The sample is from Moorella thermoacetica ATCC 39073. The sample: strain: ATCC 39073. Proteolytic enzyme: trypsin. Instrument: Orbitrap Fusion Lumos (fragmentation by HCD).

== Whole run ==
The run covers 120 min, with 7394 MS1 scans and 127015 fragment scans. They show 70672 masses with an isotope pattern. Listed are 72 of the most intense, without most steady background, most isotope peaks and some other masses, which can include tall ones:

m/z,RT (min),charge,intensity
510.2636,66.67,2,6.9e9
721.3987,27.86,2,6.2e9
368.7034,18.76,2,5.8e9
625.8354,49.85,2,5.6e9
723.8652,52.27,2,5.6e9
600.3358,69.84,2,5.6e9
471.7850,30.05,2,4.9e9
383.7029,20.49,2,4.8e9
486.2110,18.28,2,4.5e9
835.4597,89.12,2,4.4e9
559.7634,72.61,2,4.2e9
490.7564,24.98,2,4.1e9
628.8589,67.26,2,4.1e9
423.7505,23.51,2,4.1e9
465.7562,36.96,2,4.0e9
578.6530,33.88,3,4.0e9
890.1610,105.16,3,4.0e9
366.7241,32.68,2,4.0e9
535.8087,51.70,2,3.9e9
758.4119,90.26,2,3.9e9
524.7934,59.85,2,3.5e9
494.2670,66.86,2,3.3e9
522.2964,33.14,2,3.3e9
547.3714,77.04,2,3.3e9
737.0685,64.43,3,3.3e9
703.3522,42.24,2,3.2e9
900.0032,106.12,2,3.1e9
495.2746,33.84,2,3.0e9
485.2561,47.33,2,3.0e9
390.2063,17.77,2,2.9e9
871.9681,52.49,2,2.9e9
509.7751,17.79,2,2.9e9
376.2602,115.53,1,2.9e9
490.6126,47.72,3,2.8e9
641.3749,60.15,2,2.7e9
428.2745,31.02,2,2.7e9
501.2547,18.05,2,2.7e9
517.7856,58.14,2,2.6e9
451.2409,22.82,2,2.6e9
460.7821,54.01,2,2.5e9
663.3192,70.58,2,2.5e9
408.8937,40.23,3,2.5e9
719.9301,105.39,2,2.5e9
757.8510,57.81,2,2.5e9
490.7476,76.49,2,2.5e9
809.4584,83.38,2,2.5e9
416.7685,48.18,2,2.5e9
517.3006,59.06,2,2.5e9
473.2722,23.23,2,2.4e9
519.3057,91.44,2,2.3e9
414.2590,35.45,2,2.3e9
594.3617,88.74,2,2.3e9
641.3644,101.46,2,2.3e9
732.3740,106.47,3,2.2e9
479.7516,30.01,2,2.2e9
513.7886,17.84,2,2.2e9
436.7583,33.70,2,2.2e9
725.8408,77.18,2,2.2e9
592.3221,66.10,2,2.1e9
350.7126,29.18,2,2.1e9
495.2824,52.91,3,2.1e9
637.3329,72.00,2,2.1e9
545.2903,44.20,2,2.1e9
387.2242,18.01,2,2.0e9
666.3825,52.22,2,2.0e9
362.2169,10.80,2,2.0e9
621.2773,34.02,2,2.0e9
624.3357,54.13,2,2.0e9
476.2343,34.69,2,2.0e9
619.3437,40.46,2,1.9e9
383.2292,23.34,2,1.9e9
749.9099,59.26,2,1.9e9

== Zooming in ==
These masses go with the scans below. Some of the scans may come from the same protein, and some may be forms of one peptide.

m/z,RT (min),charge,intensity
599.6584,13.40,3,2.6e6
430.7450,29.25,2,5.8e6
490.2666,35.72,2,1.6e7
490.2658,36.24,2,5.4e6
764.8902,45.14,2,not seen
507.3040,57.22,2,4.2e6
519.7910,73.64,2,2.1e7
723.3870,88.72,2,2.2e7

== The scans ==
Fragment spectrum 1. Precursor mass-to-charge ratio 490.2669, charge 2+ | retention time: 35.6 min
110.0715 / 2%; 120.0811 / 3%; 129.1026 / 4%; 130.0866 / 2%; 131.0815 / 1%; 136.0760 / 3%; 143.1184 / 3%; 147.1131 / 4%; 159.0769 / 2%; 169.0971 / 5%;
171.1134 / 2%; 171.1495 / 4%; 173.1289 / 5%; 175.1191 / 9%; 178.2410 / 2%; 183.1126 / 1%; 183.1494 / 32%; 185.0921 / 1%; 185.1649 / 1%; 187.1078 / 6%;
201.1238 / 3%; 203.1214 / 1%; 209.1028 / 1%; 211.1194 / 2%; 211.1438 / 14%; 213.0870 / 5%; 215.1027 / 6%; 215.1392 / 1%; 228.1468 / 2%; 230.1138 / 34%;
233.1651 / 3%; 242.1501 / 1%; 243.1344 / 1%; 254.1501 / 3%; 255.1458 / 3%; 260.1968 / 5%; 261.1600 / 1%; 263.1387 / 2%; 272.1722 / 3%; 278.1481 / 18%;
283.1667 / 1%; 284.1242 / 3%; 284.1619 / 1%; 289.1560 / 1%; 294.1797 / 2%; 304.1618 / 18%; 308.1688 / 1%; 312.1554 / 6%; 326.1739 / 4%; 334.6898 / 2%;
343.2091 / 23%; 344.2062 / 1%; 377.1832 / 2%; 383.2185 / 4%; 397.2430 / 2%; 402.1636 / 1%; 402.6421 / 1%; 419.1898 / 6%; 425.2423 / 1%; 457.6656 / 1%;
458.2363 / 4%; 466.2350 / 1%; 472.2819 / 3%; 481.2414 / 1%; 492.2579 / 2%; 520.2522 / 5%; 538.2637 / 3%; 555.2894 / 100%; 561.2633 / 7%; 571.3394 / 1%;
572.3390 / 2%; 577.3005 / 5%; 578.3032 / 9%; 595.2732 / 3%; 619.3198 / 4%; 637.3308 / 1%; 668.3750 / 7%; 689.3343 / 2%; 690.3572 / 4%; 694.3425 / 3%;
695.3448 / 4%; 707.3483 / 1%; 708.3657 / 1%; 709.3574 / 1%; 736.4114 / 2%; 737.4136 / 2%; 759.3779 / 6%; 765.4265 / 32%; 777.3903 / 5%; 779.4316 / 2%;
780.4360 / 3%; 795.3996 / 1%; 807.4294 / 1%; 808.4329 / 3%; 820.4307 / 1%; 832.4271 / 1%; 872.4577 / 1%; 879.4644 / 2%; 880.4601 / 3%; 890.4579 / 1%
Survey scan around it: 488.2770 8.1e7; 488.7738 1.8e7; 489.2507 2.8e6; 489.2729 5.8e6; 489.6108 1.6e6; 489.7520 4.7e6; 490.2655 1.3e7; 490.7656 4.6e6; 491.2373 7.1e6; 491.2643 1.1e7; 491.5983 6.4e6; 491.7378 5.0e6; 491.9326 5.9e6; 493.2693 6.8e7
Candidate sequences: {"VDPLPDAPR": "99%"}
Ions assigned: 175.1191 y1+, 272.1722 y2+, 343.2091 y3+, 458.2363 y4+, 555.2894 y5+, 278.1481 y5++, 668.3750 y6+, 334.6898 y6++, 765.4265 y7+, 383.2185 y7++, 880.4601 y8+, 215.1027 b2+, 312.1554 b3+, 425.2423 b4+, 255.1458 y2-NH3+, 538.2637 y5-NH3+, 326.1739 y6-NH3++, 187.1078 a2+, 284.1619 a3+, 397.2430 a4+, 169.0971 int(AP), 183.1494 int(PL-CO), 185.0921 int(DP-CO), 211.1438 int(PL), 213.0870 int(DP), 284.1242 int(PDA)

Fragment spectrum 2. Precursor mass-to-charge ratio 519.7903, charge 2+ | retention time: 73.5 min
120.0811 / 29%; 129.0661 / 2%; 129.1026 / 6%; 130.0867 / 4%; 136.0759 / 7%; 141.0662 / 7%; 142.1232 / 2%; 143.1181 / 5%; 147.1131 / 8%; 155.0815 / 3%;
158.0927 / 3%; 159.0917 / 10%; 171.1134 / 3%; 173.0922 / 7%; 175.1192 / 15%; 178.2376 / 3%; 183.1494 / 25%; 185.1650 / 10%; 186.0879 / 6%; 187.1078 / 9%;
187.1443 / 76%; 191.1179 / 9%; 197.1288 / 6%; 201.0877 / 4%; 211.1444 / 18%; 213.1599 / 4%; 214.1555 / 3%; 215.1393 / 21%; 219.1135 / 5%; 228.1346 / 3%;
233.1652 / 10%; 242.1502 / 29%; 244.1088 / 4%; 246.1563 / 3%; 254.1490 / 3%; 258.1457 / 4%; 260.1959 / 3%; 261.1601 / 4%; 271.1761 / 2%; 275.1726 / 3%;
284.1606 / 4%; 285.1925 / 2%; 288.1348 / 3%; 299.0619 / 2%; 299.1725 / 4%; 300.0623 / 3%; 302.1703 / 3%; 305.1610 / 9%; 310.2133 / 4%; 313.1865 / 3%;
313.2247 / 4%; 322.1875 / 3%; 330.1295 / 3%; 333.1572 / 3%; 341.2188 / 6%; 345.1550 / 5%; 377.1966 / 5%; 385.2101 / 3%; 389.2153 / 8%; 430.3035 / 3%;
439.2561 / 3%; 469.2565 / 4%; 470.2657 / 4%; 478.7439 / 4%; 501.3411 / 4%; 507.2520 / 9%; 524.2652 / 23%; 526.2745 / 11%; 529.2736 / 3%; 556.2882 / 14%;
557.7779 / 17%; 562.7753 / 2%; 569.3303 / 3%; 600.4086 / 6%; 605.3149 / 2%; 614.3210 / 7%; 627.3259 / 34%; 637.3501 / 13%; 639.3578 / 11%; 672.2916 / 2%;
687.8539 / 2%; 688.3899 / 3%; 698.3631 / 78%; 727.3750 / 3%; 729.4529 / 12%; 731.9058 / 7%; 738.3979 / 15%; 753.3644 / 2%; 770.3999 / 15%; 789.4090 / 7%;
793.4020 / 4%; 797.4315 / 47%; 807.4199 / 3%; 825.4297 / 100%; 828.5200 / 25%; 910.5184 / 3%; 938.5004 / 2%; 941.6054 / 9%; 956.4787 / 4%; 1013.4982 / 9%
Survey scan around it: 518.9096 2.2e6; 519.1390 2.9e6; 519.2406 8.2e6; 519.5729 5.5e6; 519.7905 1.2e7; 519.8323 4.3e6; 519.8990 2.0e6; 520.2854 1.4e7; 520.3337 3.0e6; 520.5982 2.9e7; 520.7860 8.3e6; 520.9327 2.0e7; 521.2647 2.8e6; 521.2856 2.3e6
Candidate sequences: {"GAIVAASFFR": "99%"}
Ions assigned: 175.1192 y1+, 322.1875 y2+, 469.2565 y3+, 556.2882 y4+, 627.3259 y5+, 698.3631 y6+, 797.4315 y7+, 910.5184 y8+, 129.0661 b2+, 242.1502 b3+, 341.2188 b4+, 158.0927 y1-NH3+, 305.1610 y2-NH3+, 214.1555 a3+, 313.2247 a4+, 120.0811 Imm-F
Probable co-eluting peptide: GGAFLTGWMLHNQK (3+, m/z 520.60): 147.1131 y1+, 186.0879 b3+, 275.1726 y2+, 333.1572 b4+, 389.2153 y3+, 526.2745 y4+, 639.3578 y5+, 770.3999 y6+, 956.4787 y7+, 1013.4982 y8+

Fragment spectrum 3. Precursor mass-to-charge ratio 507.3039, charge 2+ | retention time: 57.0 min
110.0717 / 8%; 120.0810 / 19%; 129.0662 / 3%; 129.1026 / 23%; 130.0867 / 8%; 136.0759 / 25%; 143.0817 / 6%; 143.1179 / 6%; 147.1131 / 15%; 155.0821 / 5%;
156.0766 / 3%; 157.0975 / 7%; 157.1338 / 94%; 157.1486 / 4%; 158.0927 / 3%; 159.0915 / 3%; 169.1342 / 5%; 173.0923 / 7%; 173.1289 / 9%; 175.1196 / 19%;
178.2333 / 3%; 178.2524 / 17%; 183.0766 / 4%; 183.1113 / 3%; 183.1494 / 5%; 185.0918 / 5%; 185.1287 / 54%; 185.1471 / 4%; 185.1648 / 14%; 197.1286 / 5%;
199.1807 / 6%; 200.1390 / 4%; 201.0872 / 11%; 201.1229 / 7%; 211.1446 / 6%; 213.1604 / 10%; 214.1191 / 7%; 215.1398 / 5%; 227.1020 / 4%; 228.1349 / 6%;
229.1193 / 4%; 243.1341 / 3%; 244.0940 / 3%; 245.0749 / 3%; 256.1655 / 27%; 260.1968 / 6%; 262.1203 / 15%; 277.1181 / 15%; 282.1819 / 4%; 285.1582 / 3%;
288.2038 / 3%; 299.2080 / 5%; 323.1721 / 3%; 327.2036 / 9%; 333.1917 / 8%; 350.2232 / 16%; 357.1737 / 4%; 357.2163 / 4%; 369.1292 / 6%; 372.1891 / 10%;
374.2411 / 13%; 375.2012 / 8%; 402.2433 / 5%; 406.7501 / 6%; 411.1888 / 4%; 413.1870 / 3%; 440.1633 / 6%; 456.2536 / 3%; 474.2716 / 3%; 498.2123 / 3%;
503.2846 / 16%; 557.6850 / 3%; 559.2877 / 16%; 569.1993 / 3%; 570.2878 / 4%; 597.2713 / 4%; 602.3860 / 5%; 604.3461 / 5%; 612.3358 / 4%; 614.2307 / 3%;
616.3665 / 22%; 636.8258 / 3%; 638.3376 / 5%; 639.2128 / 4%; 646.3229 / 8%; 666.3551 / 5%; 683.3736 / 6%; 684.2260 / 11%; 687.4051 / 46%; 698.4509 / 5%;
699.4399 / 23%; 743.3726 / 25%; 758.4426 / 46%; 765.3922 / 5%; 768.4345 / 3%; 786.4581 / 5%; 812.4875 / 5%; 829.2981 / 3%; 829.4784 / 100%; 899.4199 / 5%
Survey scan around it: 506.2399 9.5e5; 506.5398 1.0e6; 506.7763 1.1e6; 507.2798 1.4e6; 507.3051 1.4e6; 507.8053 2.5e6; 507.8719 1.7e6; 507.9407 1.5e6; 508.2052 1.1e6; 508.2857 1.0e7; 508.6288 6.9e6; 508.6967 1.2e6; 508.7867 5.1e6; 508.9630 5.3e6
Candidate sequences: {"ALAAALENLK": "99%"}
Ions assigned: 147.1131 y1+, 260.1968 y2+, 374.2411 y3+, 503.2846 y4+, 616.3665 y5+, 687.4051 y6+, 758.4426 y7+, 829.4784 y8+, 185.1287 b2+, 256.1655 b3+, 327.2036 b4+, 129.1026 y1-H2O+, 130.0867 y1-NH3+, 357.2163 y3-NH3+, 157.1338 a2+, 299.2080 a4+, 143.0817 int(AA), 200.1390 int(NL-CO), 214.1191 int(AAA), 215.1398 int(LE-CO), 228.1349 int(NL), 243.1341 int(LE), 244.0940 int(EN)

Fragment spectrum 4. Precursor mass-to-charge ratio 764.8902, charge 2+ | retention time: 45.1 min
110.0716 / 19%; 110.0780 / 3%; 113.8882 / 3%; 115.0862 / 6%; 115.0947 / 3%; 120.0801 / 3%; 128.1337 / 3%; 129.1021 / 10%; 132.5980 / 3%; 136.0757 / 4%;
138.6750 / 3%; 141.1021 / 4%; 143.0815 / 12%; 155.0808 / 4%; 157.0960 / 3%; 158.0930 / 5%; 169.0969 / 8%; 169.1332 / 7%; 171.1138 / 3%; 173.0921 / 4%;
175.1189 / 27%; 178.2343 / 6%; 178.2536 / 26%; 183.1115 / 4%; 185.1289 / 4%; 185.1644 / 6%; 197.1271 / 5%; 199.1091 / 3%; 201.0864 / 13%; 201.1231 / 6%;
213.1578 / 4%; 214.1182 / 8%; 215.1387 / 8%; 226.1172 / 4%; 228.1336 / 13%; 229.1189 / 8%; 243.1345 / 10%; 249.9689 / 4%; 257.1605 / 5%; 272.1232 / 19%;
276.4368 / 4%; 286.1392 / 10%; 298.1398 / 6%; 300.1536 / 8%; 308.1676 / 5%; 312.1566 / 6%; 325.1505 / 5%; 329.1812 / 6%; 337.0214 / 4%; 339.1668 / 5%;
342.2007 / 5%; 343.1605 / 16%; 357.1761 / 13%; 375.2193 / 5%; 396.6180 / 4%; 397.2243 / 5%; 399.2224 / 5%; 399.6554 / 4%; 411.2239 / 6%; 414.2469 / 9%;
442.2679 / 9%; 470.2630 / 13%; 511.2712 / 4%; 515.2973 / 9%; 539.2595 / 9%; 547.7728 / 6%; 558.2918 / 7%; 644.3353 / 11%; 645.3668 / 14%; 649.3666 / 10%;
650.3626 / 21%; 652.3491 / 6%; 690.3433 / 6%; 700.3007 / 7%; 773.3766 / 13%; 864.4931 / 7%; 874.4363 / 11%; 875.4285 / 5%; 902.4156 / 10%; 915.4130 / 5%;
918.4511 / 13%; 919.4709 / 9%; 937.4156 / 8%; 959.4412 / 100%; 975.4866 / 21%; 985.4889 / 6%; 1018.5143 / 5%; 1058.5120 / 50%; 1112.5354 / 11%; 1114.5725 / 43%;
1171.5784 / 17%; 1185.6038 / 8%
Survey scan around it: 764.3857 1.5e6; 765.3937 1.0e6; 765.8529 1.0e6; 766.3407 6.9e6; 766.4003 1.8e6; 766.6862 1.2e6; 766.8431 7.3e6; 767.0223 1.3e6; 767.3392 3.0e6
Candidate sequences: no peptide assigned
A peptide near this m/z would explain some peaks: AATTGHLVLTTLHTNDAAGAVTR (3+, m/z 764.40): 143.0815 b2+, 175.1189 y1+, 539.2595 b6+, 645.3668 y7+, 864.4931 b9+, 874.4363 y9+, 975.4866 y10+

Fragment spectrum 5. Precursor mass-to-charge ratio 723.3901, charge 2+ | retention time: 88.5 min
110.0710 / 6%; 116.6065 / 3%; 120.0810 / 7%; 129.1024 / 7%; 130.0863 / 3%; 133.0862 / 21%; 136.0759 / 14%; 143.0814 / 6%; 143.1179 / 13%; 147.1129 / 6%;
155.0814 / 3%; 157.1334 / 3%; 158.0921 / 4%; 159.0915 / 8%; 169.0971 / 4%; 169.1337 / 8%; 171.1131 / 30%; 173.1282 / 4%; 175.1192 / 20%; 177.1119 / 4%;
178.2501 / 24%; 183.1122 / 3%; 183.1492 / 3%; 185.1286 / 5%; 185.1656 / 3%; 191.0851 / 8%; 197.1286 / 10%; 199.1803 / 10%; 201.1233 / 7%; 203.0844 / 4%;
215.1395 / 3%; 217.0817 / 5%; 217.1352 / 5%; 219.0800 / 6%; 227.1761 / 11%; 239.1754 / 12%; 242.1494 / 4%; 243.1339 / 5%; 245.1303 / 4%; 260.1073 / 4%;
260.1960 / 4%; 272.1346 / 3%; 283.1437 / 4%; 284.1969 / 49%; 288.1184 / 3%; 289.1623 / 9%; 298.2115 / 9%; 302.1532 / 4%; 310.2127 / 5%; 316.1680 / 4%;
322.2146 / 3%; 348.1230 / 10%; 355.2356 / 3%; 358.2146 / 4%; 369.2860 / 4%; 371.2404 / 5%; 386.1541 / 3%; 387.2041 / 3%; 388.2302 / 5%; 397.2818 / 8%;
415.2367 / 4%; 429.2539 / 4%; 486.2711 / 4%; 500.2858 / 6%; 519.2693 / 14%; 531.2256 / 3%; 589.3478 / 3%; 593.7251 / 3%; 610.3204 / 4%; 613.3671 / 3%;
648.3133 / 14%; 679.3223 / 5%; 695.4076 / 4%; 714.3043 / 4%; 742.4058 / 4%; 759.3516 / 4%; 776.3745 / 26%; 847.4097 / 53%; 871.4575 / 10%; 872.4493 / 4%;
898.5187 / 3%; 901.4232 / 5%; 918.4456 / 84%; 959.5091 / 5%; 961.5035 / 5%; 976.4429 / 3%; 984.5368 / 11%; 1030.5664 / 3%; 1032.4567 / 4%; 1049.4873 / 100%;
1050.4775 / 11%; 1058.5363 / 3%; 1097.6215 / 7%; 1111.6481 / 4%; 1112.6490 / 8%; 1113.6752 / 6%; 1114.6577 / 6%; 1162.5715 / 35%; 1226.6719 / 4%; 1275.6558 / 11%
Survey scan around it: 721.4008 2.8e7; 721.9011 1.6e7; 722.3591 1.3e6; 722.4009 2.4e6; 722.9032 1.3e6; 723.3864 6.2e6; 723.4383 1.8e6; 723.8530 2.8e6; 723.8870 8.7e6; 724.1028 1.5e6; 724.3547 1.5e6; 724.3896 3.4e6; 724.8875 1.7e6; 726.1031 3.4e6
Candidate sequences: {"VALLMAAQEMVNR": "90%"}
Ions assigned: 175.1192 y1+, 289.1623 y2+, 388.2302 y3+, 519.2693 y4+, 648.3133 y5+, 776.3745 y6+, 847.4097 y7+, 918.4456 y8+, 1049.4873 y9+, 1162.5715 y10+, 1275.6558 y11+, 171.1131 b2+, 284.1969 b3+, 397.2818 b4+, 1058.5363 b10+, 158.0921 y1-NH3+, 272.1346 y2-NH3+, 759.3516 y6-NH3+, 901.4232 y8-NH3+, 1032.4567 y9-NH3+, 143.1179 a2+, 369.2860 a4+, 143.0814 int(AA), 157.1334 int(AL-CO), 185.1286 int(AL), 199.1803 int(LL-CO), 203.0844 int(MA), 217.1352 int(LM-CO), 227.1761 int(LL), 245.1303 int(LM), 298.2115 int(ALL), 316.1680 int(LMA), 358.2146 int(LLM), 387.2041 int(LMAA), 429.2539 int(ALLM)

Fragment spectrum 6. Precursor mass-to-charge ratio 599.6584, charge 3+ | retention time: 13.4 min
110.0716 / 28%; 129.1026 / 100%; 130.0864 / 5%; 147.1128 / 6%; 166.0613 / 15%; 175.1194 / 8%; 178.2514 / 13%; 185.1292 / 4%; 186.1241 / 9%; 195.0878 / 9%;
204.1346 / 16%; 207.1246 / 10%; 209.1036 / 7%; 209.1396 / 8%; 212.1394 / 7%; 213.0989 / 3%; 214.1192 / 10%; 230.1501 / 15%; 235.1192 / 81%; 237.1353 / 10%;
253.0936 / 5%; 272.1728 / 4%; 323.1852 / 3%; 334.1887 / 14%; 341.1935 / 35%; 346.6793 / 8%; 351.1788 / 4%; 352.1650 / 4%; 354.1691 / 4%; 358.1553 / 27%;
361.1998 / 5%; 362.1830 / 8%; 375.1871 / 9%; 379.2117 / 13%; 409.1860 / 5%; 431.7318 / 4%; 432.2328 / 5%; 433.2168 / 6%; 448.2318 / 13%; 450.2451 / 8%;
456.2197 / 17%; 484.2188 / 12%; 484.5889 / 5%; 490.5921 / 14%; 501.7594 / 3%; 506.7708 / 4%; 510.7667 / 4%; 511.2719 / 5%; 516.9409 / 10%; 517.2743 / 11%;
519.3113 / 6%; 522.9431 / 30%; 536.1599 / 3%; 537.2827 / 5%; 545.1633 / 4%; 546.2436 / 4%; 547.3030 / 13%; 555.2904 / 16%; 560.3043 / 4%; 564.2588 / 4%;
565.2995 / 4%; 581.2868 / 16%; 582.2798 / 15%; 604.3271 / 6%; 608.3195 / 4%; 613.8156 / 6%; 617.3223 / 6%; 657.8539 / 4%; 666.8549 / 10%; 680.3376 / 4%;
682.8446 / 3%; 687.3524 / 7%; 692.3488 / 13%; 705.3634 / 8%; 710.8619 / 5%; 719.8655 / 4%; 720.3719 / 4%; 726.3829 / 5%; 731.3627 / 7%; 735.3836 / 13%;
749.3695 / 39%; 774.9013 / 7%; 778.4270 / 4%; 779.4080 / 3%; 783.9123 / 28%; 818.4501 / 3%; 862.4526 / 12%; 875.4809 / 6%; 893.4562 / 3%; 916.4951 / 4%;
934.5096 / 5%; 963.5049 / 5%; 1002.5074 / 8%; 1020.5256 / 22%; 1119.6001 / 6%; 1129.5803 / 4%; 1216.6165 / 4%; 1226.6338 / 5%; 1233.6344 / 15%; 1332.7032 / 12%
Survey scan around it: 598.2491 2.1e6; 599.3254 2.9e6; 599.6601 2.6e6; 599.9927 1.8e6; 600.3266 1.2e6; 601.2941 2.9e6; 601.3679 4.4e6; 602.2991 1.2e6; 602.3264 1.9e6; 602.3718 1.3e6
Candidate sequences: not identified

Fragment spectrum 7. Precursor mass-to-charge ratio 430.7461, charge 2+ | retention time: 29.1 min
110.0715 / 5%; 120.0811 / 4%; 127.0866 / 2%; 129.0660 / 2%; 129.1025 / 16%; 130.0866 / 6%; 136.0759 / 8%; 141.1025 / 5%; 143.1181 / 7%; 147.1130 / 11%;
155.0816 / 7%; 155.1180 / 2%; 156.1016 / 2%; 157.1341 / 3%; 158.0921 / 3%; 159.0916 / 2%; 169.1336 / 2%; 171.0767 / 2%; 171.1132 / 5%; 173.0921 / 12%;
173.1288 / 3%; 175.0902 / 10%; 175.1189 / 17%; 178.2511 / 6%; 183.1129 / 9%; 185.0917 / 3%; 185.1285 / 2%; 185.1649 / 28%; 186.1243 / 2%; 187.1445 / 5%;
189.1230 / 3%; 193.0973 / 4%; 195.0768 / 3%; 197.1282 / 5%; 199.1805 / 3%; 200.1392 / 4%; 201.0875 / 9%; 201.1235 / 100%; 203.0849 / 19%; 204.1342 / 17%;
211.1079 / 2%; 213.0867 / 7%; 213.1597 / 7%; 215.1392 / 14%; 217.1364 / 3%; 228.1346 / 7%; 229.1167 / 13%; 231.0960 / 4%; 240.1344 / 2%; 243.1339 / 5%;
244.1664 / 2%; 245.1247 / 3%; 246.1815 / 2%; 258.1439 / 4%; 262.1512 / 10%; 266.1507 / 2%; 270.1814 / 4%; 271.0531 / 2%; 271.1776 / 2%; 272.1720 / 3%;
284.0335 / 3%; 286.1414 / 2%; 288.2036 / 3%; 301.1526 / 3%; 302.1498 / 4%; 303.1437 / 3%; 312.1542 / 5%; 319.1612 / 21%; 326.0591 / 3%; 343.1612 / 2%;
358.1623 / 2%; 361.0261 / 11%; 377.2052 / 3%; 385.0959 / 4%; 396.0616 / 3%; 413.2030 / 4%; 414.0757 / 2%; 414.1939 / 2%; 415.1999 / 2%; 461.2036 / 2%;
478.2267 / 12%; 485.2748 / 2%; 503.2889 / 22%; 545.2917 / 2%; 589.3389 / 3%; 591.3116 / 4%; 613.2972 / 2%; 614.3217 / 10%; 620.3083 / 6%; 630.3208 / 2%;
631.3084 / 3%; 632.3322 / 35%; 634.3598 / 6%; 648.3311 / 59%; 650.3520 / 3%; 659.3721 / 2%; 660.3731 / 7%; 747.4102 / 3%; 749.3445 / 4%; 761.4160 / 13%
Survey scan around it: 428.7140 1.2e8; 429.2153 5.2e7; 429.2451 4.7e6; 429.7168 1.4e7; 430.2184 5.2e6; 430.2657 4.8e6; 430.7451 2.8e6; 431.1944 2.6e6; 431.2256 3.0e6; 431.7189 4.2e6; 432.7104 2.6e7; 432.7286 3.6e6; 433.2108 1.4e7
Candidate sequences: {"VLGISESR": "99%"}
Ions assigned: 175.1189 y1+, 262.1512 y2+, 478.2267 y4+, 591.3116 y5+, 648.3311 y6+, 761.4160 y7+, 213.1597 b2+, 270.1814 b3+, 158.0921 y1-NH3+, 245.1247 y2-NH3+, 461.2036 y4-NH3+, 630.3208 y6-H2O+, 631.3084 y6-NH3+, 185.1649 a2+, 240.1344 int(GIS-H2O), 258.1439 int(GIS)

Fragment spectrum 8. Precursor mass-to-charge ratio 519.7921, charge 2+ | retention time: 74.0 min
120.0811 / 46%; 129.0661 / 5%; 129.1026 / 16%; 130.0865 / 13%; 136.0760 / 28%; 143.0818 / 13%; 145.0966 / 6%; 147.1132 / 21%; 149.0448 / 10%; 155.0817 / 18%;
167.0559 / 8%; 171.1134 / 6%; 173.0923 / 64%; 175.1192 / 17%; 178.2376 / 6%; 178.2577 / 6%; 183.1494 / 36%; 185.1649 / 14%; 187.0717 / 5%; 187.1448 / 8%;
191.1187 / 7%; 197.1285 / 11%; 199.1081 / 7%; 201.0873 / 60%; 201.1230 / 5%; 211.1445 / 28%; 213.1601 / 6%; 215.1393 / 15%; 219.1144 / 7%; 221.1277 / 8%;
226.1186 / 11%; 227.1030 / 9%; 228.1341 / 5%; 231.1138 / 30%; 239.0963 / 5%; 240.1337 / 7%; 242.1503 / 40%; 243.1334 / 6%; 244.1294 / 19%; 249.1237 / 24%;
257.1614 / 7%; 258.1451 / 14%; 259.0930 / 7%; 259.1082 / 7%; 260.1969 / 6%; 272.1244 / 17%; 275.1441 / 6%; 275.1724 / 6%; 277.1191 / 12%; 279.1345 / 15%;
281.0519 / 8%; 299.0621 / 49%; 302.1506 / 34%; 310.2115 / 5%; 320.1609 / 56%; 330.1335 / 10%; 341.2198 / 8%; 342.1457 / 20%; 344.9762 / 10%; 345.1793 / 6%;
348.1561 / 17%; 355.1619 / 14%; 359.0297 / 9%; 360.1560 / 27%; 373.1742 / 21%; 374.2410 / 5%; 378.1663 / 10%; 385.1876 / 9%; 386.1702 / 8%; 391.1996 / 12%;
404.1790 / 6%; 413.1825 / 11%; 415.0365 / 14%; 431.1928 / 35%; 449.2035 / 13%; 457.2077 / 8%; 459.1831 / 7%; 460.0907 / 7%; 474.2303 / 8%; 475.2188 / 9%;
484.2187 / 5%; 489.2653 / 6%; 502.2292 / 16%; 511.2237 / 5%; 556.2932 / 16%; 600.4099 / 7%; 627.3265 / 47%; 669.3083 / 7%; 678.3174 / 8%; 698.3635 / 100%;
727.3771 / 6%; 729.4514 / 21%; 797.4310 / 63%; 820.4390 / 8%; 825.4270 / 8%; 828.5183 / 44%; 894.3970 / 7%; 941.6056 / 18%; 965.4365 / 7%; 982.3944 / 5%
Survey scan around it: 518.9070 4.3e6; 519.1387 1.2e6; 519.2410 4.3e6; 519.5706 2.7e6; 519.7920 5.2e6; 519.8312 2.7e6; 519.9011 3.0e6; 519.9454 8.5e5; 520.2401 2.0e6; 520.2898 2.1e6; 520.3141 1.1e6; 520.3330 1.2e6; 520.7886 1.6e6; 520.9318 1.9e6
The same precursor as scan 2. The peaks in common include scan 2's b2+, b3+, b4+, y1+, y4+, y5+, y6+ and y7+.
Candidate sequences: {"GAIVAASFFR": "99%"}
Ions assigned: 175.1192 y1+, 556.2932 y4+, 627.3265 y5+, 698.3635 y6+, 797.4310 y7+, 129.0661 b2+, 242.1503 b3+, 341.2198 b4+, 120.0811 Imm-F

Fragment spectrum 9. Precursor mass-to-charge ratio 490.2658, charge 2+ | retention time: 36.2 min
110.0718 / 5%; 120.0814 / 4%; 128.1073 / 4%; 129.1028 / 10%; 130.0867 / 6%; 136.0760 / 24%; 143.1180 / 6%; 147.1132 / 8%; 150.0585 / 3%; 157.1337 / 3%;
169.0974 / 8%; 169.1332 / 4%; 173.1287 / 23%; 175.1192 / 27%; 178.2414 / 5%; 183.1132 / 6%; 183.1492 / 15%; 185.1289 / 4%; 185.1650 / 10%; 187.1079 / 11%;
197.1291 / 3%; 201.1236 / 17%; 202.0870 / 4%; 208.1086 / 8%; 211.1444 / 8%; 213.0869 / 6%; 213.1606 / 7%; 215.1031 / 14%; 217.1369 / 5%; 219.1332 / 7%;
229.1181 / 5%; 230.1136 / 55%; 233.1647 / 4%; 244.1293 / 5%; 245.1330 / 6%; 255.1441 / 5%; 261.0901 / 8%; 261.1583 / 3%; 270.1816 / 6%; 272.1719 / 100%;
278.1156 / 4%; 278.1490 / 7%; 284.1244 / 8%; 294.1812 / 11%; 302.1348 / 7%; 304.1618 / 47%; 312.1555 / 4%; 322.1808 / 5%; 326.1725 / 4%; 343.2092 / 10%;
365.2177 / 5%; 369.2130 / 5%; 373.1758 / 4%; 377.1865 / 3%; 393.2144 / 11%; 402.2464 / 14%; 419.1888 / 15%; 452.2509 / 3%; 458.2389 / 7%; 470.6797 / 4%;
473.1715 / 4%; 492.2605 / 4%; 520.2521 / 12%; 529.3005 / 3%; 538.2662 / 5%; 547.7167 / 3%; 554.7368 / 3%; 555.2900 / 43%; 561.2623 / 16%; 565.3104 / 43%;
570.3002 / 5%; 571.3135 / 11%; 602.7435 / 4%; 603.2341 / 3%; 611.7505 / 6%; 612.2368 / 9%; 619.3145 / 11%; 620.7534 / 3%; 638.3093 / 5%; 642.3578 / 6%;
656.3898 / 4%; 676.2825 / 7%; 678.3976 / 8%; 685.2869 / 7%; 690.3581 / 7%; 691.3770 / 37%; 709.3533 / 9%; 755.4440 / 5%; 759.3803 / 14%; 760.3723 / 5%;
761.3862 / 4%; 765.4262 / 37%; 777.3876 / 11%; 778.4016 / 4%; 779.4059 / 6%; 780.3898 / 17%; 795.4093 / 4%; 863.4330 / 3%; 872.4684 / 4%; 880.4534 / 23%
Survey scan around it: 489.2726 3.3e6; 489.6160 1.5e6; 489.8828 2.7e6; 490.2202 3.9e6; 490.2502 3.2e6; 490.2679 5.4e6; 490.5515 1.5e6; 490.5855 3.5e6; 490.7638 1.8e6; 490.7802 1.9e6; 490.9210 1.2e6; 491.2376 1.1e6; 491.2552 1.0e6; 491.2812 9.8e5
Same precursor as scan 1. Recurring here: scan 1's y1+, y2+, y3+, y4+, y5+, y5++, y7+ and y8+.
Candidate sequences: {"VDPLPDAPR": "99%"}
Ions assigned: 175.1192 y1+, 272.1719 y2+, 343.2092 y3+, 458.2389 y4+, 555.2900 y5+, 278.1490 y5++, 765.4262 y7+, 880.4534 y8+, 215.1031 b2+, 312.1555 b3+, 255.1441 y2-NH3+, 538.2662 y5-NH3+, 863.4330 y8-NH3+, 619.3145 b6-H2O+, 187.1079 a2+, 284.1244 int(PDA), 326.1725 int(DPL)

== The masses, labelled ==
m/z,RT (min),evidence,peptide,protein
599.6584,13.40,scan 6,unassigned,-
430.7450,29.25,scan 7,VLGISESR,"RNA polymerase, sigma 28 subunit, SigD/FliA/WhiG (Q2RKC7)"
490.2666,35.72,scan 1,VDPLPDAPR,Aluminum resistance (Q2RJF6)
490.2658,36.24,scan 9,VDPLPDAPR,Aluminum resistance (Q2RJF6)
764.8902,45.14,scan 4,unassigned,-
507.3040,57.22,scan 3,ALAAALENLK,"RNA polymerase, sigma 28 subunit, SigD/FliA/WhiG (Q2RKC7)"
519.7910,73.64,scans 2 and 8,GAIVAASFFR,Aluminum resistance (Q2RJF6)
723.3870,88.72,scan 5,VALLMAAQEMVNR,Aluminum resistance (Q2RJF6)

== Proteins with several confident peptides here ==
- Scans 1, 2, 5, 8 and 9: 3 peptides of Aluminum resistance (Moth_1119, Q2RJF6). These scans cover residues 302-311, 317-325 and 411-423 of its 431 residues.
- Scans 3 and 7: 2 peptides of RNA polymerase, sigma 28 subunit, SigD/FliA/WhiG (Moth_0794, Q2RKC7). These scans cover residues 193-202 and 225-232 of its 255 residues.